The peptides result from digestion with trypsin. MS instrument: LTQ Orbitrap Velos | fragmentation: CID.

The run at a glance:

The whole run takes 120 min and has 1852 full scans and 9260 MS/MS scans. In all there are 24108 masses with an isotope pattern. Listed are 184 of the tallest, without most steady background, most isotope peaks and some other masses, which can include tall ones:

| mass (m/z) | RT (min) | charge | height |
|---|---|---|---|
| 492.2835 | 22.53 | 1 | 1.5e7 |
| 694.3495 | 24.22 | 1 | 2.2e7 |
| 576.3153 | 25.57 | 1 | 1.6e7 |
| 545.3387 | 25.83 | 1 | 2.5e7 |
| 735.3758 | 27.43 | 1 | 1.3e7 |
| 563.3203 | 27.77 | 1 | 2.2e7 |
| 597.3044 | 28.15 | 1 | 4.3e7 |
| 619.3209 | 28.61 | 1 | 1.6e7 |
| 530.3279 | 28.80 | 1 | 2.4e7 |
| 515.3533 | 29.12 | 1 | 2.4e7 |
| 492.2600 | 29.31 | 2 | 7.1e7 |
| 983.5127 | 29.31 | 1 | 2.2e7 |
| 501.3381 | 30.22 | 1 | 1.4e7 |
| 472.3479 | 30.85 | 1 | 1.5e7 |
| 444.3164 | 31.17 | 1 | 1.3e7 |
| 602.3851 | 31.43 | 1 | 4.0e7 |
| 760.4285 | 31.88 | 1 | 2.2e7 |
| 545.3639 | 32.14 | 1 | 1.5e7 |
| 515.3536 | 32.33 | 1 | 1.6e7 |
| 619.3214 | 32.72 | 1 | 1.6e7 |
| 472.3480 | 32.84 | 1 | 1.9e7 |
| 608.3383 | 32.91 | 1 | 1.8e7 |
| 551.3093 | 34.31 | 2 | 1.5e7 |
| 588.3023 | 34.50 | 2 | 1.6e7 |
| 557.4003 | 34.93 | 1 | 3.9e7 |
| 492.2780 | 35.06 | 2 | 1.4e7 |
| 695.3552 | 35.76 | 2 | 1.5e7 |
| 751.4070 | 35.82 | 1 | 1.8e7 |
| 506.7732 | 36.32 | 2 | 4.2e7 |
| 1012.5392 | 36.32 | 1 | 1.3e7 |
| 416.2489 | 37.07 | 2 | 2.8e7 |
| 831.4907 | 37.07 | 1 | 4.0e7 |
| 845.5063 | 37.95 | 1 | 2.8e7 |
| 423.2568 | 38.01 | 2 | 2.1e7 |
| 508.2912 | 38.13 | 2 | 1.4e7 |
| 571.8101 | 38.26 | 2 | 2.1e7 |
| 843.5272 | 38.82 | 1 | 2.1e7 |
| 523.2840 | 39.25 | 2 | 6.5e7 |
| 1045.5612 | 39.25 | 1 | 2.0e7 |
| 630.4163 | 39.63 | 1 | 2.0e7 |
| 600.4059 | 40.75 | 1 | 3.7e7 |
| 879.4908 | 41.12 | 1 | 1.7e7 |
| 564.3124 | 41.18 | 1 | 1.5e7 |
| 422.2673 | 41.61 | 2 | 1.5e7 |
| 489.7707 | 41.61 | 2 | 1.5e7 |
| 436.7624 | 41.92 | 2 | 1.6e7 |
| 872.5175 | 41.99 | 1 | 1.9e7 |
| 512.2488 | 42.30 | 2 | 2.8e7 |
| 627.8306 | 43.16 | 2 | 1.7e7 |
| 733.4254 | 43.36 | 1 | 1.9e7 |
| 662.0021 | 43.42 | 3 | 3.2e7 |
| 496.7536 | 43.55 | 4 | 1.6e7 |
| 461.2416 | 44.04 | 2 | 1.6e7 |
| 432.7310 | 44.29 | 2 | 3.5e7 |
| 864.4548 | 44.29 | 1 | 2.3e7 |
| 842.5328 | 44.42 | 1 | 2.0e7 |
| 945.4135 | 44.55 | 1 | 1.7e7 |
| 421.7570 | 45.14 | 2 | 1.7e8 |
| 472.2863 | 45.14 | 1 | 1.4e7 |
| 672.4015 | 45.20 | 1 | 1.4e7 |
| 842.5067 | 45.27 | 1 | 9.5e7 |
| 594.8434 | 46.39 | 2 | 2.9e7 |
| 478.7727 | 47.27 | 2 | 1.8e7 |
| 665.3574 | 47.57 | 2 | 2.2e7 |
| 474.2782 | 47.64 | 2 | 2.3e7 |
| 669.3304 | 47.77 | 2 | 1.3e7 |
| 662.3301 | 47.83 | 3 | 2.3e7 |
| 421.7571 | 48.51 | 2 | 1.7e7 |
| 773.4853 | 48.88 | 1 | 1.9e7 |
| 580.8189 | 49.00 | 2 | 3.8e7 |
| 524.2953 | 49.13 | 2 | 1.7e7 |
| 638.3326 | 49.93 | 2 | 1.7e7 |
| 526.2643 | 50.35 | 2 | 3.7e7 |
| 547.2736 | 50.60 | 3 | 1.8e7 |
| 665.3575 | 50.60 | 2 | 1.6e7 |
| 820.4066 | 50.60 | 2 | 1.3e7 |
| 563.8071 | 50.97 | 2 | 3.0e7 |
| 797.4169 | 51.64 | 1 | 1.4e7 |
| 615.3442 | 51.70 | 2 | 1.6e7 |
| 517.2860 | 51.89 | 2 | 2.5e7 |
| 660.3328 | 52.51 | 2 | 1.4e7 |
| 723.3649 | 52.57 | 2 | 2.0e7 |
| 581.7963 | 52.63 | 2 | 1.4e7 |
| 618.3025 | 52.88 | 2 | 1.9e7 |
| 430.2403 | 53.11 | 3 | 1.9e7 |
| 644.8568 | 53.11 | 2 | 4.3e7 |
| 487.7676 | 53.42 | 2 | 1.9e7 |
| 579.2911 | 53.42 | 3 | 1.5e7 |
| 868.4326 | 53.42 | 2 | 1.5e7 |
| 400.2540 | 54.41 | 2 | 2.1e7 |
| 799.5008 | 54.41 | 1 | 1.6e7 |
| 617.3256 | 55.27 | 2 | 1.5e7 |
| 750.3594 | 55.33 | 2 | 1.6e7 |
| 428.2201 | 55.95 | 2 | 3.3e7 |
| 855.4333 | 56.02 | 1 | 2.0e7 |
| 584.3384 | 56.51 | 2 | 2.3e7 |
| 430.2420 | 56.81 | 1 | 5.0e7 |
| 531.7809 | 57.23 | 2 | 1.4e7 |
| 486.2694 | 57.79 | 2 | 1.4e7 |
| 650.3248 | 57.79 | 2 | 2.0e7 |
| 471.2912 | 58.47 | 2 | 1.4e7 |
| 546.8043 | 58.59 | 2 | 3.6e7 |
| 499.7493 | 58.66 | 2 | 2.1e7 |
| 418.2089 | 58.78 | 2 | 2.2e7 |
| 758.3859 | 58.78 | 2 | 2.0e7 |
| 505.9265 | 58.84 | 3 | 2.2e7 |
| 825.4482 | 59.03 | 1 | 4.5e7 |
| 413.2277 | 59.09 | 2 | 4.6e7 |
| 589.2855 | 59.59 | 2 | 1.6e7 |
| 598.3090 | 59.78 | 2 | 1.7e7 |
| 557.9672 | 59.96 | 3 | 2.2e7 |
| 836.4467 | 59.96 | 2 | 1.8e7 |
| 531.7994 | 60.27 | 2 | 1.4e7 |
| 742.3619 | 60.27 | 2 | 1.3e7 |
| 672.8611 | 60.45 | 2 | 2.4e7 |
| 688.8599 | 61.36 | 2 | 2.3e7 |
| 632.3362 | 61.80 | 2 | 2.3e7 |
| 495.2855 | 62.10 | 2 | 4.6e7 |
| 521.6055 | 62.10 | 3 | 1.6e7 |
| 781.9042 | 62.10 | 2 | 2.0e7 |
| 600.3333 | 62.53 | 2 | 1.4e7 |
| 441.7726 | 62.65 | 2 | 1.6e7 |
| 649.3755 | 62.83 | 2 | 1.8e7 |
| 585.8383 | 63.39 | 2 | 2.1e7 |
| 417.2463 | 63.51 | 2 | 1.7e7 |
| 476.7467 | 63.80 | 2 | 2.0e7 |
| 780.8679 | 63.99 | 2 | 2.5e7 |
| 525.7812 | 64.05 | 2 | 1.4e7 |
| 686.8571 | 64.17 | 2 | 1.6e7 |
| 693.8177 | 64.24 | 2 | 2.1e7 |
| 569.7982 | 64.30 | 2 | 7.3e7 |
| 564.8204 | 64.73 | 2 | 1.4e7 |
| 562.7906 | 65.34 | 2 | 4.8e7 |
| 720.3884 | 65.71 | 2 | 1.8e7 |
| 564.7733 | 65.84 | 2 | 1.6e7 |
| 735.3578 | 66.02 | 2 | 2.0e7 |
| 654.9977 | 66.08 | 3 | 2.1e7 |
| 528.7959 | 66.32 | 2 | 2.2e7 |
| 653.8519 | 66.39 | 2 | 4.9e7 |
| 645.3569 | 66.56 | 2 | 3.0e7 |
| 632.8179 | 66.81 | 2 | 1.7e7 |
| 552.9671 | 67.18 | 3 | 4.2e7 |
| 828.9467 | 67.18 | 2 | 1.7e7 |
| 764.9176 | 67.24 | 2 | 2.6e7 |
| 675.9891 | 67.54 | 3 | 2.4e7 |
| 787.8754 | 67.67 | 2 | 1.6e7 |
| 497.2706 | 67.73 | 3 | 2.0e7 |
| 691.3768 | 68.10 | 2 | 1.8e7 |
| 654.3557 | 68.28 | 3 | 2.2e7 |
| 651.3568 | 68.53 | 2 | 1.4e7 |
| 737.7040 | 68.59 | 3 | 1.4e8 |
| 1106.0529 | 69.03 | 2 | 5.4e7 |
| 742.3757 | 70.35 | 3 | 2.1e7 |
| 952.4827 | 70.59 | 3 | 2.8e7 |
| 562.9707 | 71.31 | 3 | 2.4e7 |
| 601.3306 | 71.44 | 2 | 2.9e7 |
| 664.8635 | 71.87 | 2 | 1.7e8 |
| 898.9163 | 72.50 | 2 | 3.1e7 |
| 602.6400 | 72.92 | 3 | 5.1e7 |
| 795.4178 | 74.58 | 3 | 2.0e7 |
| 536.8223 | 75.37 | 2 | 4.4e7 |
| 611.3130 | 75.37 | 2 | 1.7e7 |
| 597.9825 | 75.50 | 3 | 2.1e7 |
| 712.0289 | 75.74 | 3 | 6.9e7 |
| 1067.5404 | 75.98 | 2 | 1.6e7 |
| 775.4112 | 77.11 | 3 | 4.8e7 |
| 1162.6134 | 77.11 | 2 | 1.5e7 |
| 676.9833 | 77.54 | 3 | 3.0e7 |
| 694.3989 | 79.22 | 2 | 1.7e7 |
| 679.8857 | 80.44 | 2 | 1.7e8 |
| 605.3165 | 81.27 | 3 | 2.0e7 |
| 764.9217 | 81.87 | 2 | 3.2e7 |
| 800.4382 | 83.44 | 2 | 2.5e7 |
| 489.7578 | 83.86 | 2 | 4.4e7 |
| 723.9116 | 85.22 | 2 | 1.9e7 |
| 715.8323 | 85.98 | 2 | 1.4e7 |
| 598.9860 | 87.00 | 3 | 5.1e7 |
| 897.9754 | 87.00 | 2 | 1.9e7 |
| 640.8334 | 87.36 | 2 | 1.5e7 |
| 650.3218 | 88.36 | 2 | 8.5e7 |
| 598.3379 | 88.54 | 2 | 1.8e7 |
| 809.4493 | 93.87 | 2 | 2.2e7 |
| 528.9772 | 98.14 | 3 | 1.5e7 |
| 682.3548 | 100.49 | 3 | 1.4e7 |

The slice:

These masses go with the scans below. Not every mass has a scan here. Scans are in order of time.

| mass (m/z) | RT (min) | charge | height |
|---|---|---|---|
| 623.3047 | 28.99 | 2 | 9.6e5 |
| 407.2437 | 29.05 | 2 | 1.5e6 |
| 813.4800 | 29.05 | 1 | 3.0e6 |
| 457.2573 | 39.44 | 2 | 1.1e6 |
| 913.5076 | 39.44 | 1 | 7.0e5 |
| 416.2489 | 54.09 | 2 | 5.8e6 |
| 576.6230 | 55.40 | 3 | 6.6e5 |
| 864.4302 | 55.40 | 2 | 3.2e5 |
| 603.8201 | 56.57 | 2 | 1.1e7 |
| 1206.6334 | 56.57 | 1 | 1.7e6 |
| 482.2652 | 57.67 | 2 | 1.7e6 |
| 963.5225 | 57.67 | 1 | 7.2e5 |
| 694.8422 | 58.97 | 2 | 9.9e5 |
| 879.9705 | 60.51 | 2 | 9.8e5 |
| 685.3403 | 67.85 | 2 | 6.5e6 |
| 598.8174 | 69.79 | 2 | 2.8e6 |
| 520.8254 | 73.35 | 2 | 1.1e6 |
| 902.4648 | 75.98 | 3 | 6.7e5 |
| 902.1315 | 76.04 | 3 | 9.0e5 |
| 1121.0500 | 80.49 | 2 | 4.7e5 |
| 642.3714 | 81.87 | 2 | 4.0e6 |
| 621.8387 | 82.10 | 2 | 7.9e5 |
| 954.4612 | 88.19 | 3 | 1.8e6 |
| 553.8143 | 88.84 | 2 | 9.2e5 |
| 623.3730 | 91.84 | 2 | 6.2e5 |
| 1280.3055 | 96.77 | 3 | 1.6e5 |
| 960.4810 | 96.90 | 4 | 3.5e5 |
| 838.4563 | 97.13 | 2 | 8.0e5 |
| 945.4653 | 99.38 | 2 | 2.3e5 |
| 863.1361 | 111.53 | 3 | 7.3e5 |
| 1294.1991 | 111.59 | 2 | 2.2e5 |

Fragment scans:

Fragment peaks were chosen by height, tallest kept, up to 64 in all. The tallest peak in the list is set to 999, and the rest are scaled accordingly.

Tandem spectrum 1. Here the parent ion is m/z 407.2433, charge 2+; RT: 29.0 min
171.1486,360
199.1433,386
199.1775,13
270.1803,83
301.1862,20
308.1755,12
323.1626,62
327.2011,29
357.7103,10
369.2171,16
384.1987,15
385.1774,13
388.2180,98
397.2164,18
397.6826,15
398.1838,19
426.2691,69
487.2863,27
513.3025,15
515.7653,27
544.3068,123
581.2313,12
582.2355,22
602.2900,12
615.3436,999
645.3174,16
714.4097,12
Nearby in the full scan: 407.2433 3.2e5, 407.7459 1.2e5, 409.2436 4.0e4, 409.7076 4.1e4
Proposed peptide: VVAGVSPGK - firm, 99%
Ion assignments:
301.1862 y3
388.2180 y4
487.2863 y5
544.3068 y6
615.3436 y7
308.1755 y7²⁺
714.4097 y8
357.7103 y8²⁺
199.1433 b2
270.1803 b3
327.2011 b4
426.2691 b5
513.3025 b6
171.1486 a2

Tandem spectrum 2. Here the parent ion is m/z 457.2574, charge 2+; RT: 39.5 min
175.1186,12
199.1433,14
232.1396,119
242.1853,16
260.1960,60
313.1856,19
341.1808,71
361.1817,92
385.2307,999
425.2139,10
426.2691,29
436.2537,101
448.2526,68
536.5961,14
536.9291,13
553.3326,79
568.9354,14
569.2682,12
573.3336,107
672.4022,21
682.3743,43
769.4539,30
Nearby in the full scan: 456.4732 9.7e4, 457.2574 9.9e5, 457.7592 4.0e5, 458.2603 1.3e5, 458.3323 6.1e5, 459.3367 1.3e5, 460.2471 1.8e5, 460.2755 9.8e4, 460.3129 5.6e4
Proposed peptide: GSPVLVEGR - firm, 99%
Ion assignments:
175.1186 y1
232.1396 y2
361.1817 y3
573.3336 y5
672.4022 y6
769.4539 y7
385.2307 y7²⁺
341.1808 b4
553.3326 b6
682.3743 b7
436.2537 b5-H2O
313.1856 a4
448.2526 precursor-H2O²⁺

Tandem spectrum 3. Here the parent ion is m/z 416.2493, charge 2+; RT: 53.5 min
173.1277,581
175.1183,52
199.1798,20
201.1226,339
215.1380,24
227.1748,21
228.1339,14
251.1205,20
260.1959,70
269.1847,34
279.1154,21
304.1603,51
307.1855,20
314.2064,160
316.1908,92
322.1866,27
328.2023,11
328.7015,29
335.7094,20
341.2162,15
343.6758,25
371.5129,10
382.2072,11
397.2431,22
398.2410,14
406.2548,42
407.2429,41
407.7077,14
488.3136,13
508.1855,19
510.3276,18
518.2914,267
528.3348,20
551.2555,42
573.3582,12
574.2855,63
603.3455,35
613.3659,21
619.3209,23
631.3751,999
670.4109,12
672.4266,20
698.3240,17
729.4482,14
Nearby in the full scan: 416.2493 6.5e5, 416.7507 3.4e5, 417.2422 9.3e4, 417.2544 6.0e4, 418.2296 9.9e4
Proposed peptide: SIITLER - speculative, 35%; else something else - fair, 65%
Ion assignments:
175.1183 y1
304.1603 y2
518.2914 y4
631.3751 y5
316.1908 y5²⁺
201.1226 b2
314.2064 b3
528.3348 b5
613.3659 y5-H2O
307.1855 y5-H2O²⁺
397.2431 b4-H2O
510.3276 b5-H2O
173.1277 a2
407.2429 precursor-H2O²⁺
199.1798 II-CO internal
215.1380 IT internal
227.1748 II internal

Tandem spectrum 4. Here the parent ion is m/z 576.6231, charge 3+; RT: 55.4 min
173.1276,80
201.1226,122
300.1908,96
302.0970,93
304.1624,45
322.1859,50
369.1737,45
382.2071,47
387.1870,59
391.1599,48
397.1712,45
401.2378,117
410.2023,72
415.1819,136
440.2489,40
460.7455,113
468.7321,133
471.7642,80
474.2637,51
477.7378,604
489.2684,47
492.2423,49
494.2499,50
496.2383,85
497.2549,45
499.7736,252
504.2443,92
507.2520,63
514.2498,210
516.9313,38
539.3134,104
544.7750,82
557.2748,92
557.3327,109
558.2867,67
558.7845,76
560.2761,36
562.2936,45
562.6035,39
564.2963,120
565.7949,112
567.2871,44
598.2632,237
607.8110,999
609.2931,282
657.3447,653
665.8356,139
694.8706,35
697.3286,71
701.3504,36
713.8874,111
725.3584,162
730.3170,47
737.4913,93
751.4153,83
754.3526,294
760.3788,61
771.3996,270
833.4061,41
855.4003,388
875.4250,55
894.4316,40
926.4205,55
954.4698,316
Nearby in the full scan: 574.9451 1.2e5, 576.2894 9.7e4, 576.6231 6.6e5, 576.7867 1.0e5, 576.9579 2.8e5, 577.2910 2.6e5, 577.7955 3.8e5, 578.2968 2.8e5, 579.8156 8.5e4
Proposed peptide: AN(deam)DLVSEPRPFAPGEK - good, 90%
Ion assignments:
499.7736 y9²⁺
564.2963 y10²⁺
607.8110 y11²⁺
657.3447 y12²⁺
713.8874 y13²⁺
771.3996 y14²⁺
302.0970 b3
415.1819 b4
514.2498 b5
730.3170 b7
492.2423 b9²⁺
397.1712 b4-H2O
496.2383 b5-H2O
387.1870 a4
300.1908 LVS internal

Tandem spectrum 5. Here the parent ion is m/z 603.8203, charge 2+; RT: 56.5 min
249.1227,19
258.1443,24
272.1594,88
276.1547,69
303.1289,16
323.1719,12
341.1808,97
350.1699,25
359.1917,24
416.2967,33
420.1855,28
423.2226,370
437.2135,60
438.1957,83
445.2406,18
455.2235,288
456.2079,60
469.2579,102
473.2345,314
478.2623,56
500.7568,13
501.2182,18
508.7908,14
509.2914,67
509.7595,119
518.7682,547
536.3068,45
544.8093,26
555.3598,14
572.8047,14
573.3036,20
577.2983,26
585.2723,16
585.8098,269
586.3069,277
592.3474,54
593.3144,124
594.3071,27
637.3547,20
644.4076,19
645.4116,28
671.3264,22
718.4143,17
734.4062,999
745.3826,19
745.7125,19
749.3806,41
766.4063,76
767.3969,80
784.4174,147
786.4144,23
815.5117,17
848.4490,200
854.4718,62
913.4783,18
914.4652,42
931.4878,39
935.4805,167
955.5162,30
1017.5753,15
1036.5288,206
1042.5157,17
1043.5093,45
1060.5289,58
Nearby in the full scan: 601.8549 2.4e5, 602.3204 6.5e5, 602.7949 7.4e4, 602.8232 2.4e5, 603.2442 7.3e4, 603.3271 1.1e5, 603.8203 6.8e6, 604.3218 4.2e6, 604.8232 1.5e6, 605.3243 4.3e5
Proposed peptide: GITSNPTIFEK - firm, 99%
Ion assignments:
276.1547 y2
423.2226 y3
536.3068 y4
637.3547 y5
734.4062 y6
848.4490 y7
935.4805 y8
1036.5288 y9
518.7682 y9²⁺
272.1594 b3
359.1917 b4
473.2345 b5
784.4174 b8
931.4878 b9
1060.5289 b10
258.1443 y2-H2O
509.7595 y9-H2O²⁺
341.1808 b4-H2O
455.2235 b5-H2O
456.2079 b5-NH3
766.4063 b8-H2O
767.3969 b8-NH3
913.4783 b9-H2O
914.4652 b9-NH3
1042.5157 b10-H2O
1043.5093 b10-NH3
445.2406 a5
303.1289 TSN internal

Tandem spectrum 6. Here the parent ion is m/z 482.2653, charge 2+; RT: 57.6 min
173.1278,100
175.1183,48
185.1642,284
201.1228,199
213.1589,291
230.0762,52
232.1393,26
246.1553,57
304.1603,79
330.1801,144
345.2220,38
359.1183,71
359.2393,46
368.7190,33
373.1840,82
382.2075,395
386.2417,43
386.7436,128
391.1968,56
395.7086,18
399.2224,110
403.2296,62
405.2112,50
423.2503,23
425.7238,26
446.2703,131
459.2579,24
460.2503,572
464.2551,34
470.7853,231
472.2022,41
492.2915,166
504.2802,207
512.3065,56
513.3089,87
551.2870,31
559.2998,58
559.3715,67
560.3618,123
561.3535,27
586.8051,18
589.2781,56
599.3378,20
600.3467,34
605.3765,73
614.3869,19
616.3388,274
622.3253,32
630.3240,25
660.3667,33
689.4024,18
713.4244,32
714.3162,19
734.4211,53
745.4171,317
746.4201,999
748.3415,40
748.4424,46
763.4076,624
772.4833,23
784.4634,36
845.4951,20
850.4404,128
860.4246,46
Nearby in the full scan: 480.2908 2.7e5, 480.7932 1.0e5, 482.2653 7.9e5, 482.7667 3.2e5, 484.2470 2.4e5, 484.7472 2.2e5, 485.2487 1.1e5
Proposed peptide: ISFGVGVER - firm, 99%
Ion assignments:
175.1183 y1
304.1603 y2
403.2296 y3
460.2503 y4
616.3388 y6
763.4076 y7
382.2075 y7²⁺
850.4404 y8
425.7238 y8²⁺
201.1228 b2
405.2112 b4
504.2802 b5
660.3667 b7
330.1801 b3-H2O
173.1278 a2
391.1968 SFGV internal

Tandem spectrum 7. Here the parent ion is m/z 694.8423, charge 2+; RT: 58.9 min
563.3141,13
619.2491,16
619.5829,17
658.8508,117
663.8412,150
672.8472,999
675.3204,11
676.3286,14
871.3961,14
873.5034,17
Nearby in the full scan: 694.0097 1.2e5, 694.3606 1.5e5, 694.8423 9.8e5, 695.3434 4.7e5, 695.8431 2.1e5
Proposed peptide: SGGLTVTTAEM(ox)FR selected as M+3 - tentative, 45%; else something else - tentative, 55%
Ion assignments:
871.3961 y7

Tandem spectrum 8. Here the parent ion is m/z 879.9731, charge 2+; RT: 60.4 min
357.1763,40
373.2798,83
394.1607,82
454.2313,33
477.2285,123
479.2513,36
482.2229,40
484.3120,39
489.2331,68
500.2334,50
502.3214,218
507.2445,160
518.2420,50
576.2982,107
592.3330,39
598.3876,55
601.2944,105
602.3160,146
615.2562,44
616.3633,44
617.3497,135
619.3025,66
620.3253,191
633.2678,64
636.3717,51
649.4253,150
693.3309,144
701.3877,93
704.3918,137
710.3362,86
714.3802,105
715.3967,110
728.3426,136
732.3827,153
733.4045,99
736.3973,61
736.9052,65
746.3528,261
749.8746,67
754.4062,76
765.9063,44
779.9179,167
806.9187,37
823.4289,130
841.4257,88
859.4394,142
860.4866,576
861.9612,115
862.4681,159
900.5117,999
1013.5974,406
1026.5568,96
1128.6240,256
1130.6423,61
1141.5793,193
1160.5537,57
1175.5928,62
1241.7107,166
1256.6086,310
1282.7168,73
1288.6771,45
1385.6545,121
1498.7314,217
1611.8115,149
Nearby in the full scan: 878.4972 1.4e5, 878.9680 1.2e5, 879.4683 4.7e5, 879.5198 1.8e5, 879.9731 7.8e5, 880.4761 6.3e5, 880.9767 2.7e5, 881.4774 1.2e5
Proposed peptide: ISSTELN(deam)IPVKVGSGQ(deam)K - firm, 99%
Ion assignments:
477.2285 y5
576.2982 y6
704.3918 y7
900.5117 y9
1013.5974 y10
1128.6240 y11
1241.7107 y12
736.3973 y14²⁺
779.9179 y15²⁺
823.4289 y16²⁺
518.2420 b5
746.3528 b7
859.4394 b8
592.3330 b11²⁺
1282.7168 b12
806.9187 b16²⁺
500.2334 b5-H2O
728.3426 b7-H2O
841.4257 b8-H2O
733.4045 b15-H2O²⁺
736.9052 y14²⁺ isotope

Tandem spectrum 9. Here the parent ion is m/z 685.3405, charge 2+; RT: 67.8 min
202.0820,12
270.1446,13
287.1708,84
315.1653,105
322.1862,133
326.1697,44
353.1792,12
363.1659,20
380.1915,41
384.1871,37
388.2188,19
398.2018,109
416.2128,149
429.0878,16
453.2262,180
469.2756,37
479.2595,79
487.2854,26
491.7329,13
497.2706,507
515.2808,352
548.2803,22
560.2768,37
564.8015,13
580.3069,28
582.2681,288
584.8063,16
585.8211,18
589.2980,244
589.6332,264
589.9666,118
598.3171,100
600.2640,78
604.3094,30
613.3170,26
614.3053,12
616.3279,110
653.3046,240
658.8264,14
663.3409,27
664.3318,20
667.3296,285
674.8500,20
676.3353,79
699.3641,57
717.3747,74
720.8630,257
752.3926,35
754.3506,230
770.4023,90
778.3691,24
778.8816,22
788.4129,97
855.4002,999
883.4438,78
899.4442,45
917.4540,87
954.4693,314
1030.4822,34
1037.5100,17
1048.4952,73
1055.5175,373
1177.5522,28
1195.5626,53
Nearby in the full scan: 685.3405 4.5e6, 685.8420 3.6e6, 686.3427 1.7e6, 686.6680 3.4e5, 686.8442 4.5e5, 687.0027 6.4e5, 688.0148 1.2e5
Proposed peptide: SGGLTVTTAEMFR - firm, 99%
Ion assignments:
322.1862 y2
453.2262 y3
582.2681 y4
653.3046 y5
754.3506 y6
855.4002 y7
954.4693 y8
1055.5175 y9
584.8063 y10²⁺
613.3170 y11²⁺
202.0820 b3
315.1653 b4
416.2128 b5
515.2808 b6
616.3279 b7
717.3747 b8
788.4129 b9
917.4540 b10
1048.4952 b11
1195.5626 b12
1037.5100 y9-H2O
604.3094 y11-H2O²⁺
398.2018 b5-H2O
497.2706 b6-H2O
598.3171 b7-H2O
699.3641 b8-H2O
770.4023 b9-H2O
899.4442 b10-H2O
1030.4822 b11-H2O
1177.5522 b12-H2O
287.1708 a4
388.2188 a5
487.2854 a6
676.3353 precursor-H2O²⁺

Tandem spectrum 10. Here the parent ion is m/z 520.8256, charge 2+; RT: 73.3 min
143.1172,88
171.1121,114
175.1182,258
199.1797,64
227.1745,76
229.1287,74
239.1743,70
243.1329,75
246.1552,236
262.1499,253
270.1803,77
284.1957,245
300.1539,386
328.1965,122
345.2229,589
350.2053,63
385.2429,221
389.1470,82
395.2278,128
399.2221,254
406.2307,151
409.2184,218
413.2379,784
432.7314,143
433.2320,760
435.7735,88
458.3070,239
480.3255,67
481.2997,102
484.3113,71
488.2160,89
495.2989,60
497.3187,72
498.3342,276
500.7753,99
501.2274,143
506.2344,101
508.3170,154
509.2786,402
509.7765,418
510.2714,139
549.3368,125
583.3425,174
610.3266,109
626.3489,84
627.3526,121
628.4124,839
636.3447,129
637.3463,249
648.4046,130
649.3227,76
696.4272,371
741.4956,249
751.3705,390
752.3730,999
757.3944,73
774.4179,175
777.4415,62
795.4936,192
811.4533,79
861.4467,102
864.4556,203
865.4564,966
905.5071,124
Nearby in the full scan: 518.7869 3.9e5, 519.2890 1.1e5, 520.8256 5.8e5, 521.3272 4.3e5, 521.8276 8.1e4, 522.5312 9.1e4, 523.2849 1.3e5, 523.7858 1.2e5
Proposed peptide: LGEILGIVAR - firm, 99%
Ion assignments:
175.1182 y1
246.1552 y2
345.2229 y3
458.3070 y4
628.4124 y6
741.4956 y7
435.7735 y8²⁺
171.1121 b2
300.1539 b3
413.2379 b4
583.3425 b6
696.4272 b7
795.4936 b8
229.1287 y2-NH3
328.1965 y3-NH3
395.2278 b4-H2O
143.1172 a2
385.2429 a4
270.1803 GIV internal
284.1957 ILG internal

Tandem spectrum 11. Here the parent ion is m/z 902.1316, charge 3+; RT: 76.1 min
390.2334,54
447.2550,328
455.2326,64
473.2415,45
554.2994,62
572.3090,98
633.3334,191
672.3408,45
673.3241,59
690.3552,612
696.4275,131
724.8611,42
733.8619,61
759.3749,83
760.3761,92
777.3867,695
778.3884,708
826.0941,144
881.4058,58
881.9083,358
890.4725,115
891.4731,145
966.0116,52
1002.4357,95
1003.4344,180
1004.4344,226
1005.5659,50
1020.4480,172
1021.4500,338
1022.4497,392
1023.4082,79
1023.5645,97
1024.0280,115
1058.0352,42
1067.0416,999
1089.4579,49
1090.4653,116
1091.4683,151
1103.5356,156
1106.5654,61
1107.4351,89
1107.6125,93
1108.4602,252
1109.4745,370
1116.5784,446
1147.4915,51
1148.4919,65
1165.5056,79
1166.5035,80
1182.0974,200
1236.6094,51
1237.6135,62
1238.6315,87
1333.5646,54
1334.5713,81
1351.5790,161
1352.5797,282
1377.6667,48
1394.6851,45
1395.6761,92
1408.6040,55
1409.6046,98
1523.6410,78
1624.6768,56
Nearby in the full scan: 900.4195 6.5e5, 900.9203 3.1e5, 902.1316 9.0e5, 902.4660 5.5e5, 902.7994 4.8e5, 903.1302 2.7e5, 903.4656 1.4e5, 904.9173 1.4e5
Proposed peptide: EVLMVSDENGVVYATADKPLAVEVR - tentative, 60%; else something else - tentative, 40%
Ion assignments:
966.0116 y18²⁺
1067.0416 y20²⁺
1116.5784 y21²⁺
1182.0974 y22²⁺
1238.6315 y23²⁺
826.0941 y23³⁺
473.2415 b4
572.3090 b5
455.2326 b4-H2O
554.2994 b5-H2O

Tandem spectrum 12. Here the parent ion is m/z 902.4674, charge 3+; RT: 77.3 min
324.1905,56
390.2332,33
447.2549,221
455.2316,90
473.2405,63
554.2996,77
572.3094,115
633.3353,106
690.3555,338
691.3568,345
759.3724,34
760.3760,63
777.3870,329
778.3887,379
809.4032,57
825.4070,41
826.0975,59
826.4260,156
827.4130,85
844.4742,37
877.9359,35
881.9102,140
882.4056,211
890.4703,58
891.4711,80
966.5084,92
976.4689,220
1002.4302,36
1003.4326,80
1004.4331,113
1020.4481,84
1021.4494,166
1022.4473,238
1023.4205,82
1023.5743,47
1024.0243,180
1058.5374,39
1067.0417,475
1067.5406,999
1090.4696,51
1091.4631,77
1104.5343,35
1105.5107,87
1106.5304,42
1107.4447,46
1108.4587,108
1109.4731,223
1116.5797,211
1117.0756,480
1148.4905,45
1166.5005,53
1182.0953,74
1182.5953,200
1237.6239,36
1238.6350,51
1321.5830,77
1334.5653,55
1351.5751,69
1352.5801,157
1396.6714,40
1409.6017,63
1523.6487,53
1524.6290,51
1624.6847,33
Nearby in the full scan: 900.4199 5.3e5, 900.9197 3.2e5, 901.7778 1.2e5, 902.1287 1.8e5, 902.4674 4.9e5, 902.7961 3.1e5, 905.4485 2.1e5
Proposed peptide: EVLMVSDENGVVYATADKPLAVEVR selected as M+1 - tentative, 45%; else EVLMVSDEN(deam)GVVYATADKPLAVEVR - speculative, 15%; else something else - tentative, 40%
Ion assignments (first sequence):
844.4742 y16²⁺
1067.0417 y20²⁺
1116.5797 y21²⁺
1182.0953 y22²⁺
1238.6350 y23²⁺
826.0975 y23³⁺
473.2405 b4
572.3094 b5
1058.5374 y20-NH3²⁺
324.1905 b3-H2O
455.2316 b4-H2O
554.2996 b5-H2O
826.4260 y23³⁺ isotope
1067.5406 y20²⁺ isotope
1117.0756 y21²⁺ isotope
1182.5953 y22²⁺ isotope

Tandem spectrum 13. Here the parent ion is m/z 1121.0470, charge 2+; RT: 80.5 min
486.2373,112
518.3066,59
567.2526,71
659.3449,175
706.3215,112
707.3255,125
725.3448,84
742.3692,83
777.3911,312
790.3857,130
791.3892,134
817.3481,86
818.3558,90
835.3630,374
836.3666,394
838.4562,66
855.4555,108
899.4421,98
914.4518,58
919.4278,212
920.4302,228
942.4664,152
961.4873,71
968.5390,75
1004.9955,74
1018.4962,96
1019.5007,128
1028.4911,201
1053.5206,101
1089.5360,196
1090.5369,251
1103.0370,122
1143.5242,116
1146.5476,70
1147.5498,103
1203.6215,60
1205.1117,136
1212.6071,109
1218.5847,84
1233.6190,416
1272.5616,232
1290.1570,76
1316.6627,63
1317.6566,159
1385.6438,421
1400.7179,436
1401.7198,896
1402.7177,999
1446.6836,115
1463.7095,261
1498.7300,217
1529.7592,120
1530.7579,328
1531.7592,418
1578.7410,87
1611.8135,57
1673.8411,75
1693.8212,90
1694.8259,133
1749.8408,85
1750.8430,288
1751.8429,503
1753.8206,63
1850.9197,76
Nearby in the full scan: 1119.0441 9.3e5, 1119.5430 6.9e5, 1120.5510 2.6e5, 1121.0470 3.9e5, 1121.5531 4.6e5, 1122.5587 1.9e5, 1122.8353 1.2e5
Proposed peptide: AGLDSANLIIEDNHPIFTYH selected as M+1 - good, 90%
Ion assignments:
567.2526 y4
777.3911 y6
914.4518 y7
1028.4911 y8
1143.5242 y9
1272.5616 y10
1385.6438 y11
1498.7300 y12
1611.8135 y13
942.4664 y16²⁺
742.3692 b8
855.4555 b9
968.5390 b10
1212.6071 b12
1463.7095 b14
1673.8411 b16
961.4873 b18²⁺
725.3448 b8-NH3
1446.6836 b14-NH3

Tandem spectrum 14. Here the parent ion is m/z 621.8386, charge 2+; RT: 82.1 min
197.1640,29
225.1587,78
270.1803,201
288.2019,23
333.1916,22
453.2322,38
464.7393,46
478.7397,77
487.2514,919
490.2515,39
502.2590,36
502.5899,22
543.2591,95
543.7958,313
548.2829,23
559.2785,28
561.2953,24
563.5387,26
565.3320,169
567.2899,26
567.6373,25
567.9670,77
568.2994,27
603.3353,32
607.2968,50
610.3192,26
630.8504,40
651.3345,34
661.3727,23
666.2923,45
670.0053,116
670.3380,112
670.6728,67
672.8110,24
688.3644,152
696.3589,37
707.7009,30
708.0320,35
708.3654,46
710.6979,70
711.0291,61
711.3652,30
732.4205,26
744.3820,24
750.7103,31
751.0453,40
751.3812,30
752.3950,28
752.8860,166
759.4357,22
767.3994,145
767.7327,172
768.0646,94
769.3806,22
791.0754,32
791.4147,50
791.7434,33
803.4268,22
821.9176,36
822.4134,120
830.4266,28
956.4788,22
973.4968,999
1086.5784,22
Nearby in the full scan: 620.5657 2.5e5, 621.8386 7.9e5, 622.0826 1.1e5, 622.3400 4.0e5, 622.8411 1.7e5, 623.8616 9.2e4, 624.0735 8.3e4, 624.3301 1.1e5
Proposed peptide: GVIPSWLDVQ(deam)K - speculative, 35%; else something else - fair, 65%
Ion assignments:
490.2515 y4
603.3353 y5
973.4968 y8
487.2514 y8²⁺
1086.5784 y9
543.7958 y9²⁺
270.1803 b3
956.4788 y8-NH3
478.7397 y8-NH3²⁺

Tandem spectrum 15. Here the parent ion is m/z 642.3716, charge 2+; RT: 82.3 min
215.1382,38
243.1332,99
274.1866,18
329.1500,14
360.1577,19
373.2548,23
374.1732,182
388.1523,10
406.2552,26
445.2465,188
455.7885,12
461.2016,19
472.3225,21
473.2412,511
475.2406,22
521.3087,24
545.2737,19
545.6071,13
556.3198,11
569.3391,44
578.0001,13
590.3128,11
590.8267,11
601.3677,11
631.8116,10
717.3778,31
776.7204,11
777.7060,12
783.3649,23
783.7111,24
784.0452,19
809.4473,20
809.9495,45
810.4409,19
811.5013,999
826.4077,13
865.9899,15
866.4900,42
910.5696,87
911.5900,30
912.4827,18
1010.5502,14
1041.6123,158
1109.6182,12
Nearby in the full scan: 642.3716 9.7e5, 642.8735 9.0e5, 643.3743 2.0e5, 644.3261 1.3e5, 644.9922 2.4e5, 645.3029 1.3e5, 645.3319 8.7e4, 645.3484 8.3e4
Proposed peptide: LEMVPLEVVVR - firm, 99%
Ion assignments:
274.1866 y2
373.2548 y3
472.3225 y4
601.3677 y5
811.5013 y7
406.2552 y7²⁺
910.5696 y8
455.7885 y8²⁺
1041.6123 y9
521.3087 y9²⁺
243.1332 b2
374.1732 b3
473.2412 b4
1010.5502 b9
1109.6182 b10
215.1382 a2
445.2465 a4
360.1577 EMV internal

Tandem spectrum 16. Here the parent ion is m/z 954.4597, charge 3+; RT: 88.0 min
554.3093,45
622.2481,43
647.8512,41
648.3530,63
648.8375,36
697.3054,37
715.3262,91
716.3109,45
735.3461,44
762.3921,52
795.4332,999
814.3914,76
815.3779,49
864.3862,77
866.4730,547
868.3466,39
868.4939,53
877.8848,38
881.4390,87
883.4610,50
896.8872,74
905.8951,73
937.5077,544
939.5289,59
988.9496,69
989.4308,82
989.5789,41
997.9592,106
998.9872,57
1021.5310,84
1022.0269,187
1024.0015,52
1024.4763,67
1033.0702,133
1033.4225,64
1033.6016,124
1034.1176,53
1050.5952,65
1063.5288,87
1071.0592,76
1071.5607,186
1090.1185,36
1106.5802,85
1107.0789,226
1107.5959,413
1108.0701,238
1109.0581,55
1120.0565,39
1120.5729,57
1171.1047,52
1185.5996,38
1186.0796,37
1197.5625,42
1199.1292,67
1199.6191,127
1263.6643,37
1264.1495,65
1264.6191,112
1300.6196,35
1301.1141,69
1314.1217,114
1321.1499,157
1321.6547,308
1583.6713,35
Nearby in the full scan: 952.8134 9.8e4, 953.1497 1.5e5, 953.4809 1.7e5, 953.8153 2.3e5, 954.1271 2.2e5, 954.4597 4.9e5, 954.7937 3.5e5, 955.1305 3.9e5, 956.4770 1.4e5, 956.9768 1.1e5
Proposed peptide: no reliable match

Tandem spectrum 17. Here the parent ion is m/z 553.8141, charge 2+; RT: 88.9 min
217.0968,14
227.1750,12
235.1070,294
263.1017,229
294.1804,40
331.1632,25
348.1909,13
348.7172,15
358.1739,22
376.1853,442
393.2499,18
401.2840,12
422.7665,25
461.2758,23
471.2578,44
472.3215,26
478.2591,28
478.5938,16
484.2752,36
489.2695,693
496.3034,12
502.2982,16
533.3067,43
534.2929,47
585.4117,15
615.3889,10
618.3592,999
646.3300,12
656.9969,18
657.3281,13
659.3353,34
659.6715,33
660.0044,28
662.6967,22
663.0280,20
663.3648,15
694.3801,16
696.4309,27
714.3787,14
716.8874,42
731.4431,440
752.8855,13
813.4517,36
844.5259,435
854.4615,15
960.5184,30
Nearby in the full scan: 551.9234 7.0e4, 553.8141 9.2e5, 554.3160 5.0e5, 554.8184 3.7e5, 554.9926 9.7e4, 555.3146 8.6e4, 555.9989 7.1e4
Proposed peptide: DFLLPQVFK - firm, 99%
Ion assignments:
294.1804 y2
393.2499 y3
618.3592 y5
731.4431 y6
844.5259 y7
422.7665 y7²⁺
496.3034 y8²⁺
263.1017 b2
376.1853 b3
489.2695 b4
714.3787 b6
813.4517 b7
960.5184 b8
358.1739 b3-H2O
471.2578 b4-H2O
235.1070 a2
348.1909 a3
461.2758 a4
227.1750 LL internal

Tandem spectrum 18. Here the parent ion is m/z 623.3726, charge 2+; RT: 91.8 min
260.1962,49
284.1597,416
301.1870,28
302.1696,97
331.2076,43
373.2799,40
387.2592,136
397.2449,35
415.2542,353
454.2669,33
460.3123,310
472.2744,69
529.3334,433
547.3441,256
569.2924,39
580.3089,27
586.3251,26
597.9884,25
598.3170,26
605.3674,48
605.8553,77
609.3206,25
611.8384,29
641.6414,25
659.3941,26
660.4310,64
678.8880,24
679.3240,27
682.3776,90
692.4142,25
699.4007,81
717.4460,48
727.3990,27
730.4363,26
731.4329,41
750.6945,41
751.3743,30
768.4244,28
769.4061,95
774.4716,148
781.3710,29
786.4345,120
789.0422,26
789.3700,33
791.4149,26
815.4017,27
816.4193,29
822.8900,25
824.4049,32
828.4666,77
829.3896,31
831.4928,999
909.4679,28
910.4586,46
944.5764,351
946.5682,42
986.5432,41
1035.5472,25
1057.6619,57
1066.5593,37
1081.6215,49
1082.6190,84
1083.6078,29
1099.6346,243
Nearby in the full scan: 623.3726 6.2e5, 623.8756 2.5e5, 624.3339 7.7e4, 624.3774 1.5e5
Proposed peptide: STLIGNLSSLIK - firm, 99%
Ion assignments:
260.1962 y2
373.2799 y3
460.3123 y4
547.3441 y5
660.4310 y6
774.4716 y7
831.4928 y8
944.5764 y9
1057.6619 y10
529.3334 y10²⁺
302.1696 b3
415.2542 b4
472.2744 b5
699.4007 b7
786.4345 b8
986.5432 b10
1099.6346 b11
284.1597 b3-H2O
397.2449 b4-H2O
454.2669 b5-H2O
569.2924 b6-NH3
682.3776 b7-NH3
768.4244 b8-H2O
769.4061 b8-NH3
1081.6215 b11-H2O
387.2592 a4

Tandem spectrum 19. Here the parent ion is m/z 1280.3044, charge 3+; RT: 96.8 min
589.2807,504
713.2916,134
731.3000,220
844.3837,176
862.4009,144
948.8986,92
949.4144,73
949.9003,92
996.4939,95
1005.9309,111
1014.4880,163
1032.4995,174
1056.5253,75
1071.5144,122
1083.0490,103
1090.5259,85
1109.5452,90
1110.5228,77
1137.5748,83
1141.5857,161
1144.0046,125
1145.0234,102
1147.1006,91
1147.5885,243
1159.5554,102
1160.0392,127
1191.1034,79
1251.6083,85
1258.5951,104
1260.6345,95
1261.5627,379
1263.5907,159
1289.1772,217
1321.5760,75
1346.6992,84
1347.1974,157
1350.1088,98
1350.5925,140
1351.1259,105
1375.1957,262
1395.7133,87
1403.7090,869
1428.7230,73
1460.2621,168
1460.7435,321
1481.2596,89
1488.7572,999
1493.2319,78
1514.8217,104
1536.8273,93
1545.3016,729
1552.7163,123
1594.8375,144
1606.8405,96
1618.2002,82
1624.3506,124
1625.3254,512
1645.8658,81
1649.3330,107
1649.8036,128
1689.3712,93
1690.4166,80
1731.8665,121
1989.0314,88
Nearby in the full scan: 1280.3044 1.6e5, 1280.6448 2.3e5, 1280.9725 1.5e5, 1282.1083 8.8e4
Proposed peptide: SGMGESTVIGLGGDPVVGLNYIDILKQYEKDPDTEK selected as M+1 - good, 90%
Ion assignments:
589.2807 y5
1606.8405 y13
1056.5253 y17²⁺
1141.5857 y19²⁺
1191.1034 y20²⁺
1289.1772 y22²⁺
1346.6992 y23²⁺
1375.1957 y24²⁺
1403.7090 y25²⁺
1460.2621 y26²⁺
1488.7572 y27²⁺
1545.3016 y28²⁺
1594.8375 y29²⁺
862.4009 b9
1032.4995 b11
1261.5627 b14
1625.3254 b31²⁺
731.3000 b8-H2O
844.3837 b9-H2O
1014.4880 b11-H2O
1071.5144 b12-H2O
1347.1974 y23²⁺ isotope

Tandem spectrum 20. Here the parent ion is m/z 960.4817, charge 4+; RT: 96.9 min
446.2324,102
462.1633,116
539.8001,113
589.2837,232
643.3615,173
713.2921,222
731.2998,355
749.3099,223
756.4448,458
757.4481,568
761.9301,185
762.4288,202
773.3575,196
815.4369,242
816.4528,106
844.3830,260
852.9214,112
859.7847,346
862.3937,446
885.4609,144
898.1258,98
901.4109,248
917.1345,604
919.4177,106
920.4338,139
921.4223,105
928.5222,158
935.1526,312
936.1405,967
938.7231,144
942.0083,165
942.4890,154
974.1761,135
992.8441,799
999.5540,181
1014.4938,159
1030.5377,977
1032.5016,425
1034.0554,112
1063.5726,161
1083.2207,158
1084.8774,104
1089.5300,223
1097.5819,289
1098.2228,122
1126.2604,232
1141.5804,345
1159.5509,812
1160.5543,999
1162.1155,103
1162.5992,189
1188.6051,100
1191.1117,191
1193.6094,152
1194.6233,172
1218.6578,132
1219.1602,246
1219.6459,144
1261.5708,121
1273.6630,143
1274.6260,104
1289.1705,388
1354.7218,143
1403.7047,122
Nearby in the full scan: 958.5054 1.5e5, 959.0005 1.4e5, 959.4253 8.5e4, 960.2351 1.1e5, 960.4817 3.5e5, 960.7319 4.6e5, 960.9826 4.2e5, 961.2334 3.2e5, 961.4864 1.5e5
Proposed peptide: SGMGESTVIGLGGDPVVGLNYIDILKQYEKDPDTEK selected as M+1 - good, 90%
Ion assignments:
589.2837 y5
1141.5804 y19²⁺
1191.1117 y20²⁺
1289.1705 y22²⁺
859.7847 y22³⁺
898.1258 y23³⁺
917.1345 y24³⁺
1403.7047 y25²⁺
936.1405 y25³⁺
992.8441 y27³⁺
1030.5377 y28³⁺
1126.2604 y31³⁺
462.1633 b5
749.3099 b8
862.3937 b9
919.4177 b10
1032.5016 b11
1089.5300 b12
1261.5708 b14
852.9214 y14-NH3²⁺
731.2998 b8-H2O
844.3830 b9-H2O
901.4109 b10-H2O
1014.4938 b11-H2O

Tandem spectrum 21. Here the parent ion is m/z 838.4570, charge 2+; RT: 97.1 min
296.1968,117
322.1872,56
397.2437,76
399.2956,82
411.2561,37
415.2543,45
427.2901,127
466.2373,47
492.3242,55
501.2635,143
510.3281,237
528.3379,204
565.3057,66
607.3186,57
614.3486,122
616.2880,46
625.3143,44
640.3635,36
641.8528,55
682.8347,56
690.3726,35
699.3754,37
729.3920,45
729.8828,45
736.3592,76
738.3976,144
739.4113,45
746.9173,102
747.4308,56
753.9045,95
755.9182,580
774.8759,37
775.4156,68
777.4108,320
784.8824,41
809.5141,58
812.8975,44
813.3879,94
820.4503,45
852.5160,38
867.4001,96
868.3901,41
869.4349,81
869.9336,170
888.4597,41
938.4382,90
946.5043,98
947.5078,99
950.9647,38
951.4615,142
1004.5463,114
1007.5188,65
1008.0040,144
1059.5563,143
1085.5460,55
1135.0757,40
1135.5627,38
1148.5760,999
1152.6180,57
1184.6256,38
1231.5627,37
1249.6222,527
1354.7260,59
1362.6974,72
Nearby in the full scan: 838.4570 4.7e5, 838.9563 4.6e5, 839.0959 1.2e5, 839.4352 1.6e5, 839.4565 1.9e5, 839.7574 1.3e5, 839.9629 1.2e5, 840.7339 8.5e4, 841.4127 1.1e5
Proposed peptide: VTLITPIAMEDGLRF - firm, 99%
Ion assignments:
322.1872 y2
607.3186 y5
736.3592 y6
867.4001 y7
938.4382 y8
1148.5760 y10
1249.6222 y11
625.3143 y11²⁺
1362.6974 y12
738.3976 y13²⁺
427.2901 b4
528.3379 b5
809.5141 b8
1184.6256 b11
1354.7260 b13
755.9182 b14²⁺
729.3920 y13-H2O²⁺
729.8828 y13-NH3²⁺
296.1968 b3-H2O
510.3281 b5-H2O
746.9173 b14-H2O²⁺
399.2956 a4

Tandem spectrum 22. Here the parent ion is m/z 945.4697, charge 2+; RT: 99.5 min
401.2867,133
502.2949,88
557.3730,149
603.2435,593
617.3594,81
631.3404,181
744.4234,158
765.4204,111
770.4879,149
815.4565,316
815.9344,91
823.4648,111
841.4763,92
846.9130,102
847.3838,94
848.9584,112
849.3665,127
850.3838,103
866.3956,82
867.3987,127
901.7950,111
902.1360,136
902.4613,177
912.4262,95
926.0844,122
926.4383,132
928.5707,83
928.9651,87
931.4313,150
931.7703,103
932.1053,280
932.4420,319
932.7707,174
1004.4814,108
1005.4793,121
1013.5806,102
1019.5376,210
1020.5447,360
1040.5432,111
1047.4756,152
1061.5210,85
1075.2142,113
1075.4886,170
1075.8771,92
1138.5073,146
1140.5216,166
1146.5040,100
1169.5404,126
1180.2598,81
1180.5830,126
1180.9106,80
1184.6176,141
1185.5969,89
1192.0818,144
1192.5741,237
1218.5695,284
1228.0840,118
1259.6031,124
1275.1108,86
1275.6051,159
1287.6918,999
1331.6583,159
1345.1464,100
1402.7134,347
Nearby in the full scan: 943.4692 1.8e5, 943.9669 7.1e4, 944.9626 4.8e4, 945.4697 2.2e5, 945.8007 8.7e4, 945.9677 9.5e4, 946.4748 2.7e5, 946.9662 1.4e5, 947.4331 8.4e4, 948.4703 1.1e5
Proposed peptide: MENLDPFDIALEQLNK - good, 90%
Ion assignments:
502.2949 y4
631.3404 y5
744.4234 y6
815.4565 y7
1287.6918 y11
1402.7134 y12
603.2435 b5
1075.4886 b9
1146.5040 b10
1259.6031 b11
1047.4756 a9

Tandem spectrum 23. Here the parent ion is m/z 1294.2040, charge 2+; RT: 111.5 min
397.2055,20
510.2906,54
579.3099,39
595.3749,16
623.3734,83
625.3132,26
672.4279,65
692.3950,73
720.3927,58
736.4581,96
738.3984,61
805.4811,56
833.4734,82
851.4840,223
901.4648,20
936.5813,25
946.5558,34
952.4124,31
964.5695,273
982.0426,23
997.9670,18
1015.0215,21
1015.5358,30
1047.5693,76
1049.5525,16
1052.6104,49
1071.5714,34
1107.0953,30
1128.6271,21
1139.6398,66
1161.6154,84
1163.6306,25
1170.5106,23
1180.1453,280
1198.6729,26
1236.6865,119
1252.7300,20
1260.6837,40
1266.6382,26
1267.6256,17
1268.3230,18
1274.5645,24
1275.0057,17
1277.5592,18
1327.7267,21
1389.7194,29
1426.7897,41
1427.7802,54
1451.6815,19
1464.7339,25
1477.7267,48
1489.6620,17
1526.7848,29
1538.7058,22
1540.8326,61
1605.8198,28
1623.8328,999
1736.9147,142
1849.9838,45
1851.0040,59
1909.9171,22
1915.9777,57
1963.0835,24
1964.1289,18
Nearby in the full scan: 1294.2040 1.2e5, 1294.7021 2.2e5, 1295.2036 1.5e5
Proposed peptide: N(deam)IPGLEILLPHQ(deam)VNPYDLLIADK - firm, 99%
Ion assignments:
672.4279 y6
1047.5693 y9
1161.6154 y10
1260.6837 y11
1389.7194 y12
1526.7848 y13
1623.8328 y14
1736.9147 y15
1849.9838 y16
1963.0835 y17
982.0426 y17²⁺
1180.1453 y21²⁺
1236.6865 y22²⁺
625.3132 b6
738.3984 b7
851.4840 b8
964.5695 b9
1198.6729 b11
1327.7267 b12
1426.7897 b13
1540.8326 b14
1915.9777 b17
1015.0215 b18²⁺
1071.5714 b19²⁺
1163.6306 b21²⁺
1605.8198 y14-H2O
720.3927 b7-H2O
833.4734 b8-H2O
946.5558 b9-H2O
397.2055 PGLE internal
510.2906 PGLEI internal
623.3734 PGLEIL internal

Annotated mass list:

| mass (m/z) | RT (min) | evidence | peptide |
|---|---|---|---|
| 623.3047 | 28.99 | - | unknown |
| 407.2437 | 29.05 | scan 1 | VVAGVSPGK |
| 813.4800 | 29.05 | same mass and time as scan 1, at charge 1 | VVAGVSPGK |
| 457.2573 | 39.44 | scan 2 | GSPVLVEGR |
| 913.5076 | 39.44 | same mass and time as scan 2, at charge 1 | GSPVLVEGR |
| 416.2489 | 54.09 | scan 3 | SIITLER (only a guess) |
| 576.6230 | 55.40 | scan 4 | AN(deam)DLVSEPRPFAPGEK |
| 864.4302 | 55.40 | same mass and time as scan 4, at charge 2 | AN(deam)DLVSEPRPFAPGEK |
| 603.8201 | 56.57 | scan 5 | GITSNPTIFEK |
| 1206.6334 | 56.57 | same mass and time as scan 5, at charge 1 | GITSNPTIFEK |
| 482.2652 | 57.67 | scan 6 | ISFGVGVER |
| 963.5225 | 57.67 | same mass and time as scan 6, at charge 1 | ISFGVGVER |
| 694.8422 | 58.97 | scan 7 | SGGLTVTTAEM(ox)FR selected as M+3 (only a guess) |
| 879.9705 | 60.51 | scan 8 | ISSTELN(deam)IPVKVGSGQ(deam)K |
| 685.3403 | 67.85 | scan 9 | SGGLTVTTAEMFR |
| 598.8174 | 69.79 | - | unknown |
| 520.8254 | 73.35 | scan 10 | LGEILGIVAR |
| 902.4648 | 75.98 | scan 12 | EVLMVSDENGVVYATADKPLAVEVR selected as M+1 (only a guess) |
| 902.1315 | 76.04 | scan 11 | EVLMVSDENGVVYATADKPLAVEVR (uncertain) |
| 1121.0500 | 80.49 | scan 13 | AGLDSANLIIEDNHPIFTYH selected as M+1 |
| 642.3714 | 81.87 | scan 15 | LEMVPLEVVVR |
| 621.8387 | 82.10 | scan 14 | GVIPSWLDVQ(deam)K (only a guess) |
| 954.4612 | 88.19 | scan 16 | unknown |
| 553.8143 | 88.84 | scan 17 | DFLLPQVFK |
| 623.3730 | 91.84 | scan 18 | STLIGNLSSLIK |
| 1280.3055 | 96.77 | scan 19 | SGMGESTVIGLGGDPVVGLNYIDILKQYEKDPDTEK selected as M+1 |
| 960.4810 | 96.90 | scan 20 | SGMGESTVIGLGGDPVVGLNYIDILKQYEKDPDTEK selected as M+1 |
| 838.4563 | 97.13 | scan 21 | VTLITPIAMEDGLRF |
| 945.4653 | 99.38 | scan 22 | MENLDPFDIALEQLNK |
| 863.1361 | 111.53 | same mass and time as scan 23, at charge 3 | N(deam)IPGLEILLPHQ(deam)VNPYDLLIADK |
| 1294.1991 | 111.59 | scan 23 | N(deam)IPGLEILLPHQ(deam)VNPYDLLIADK |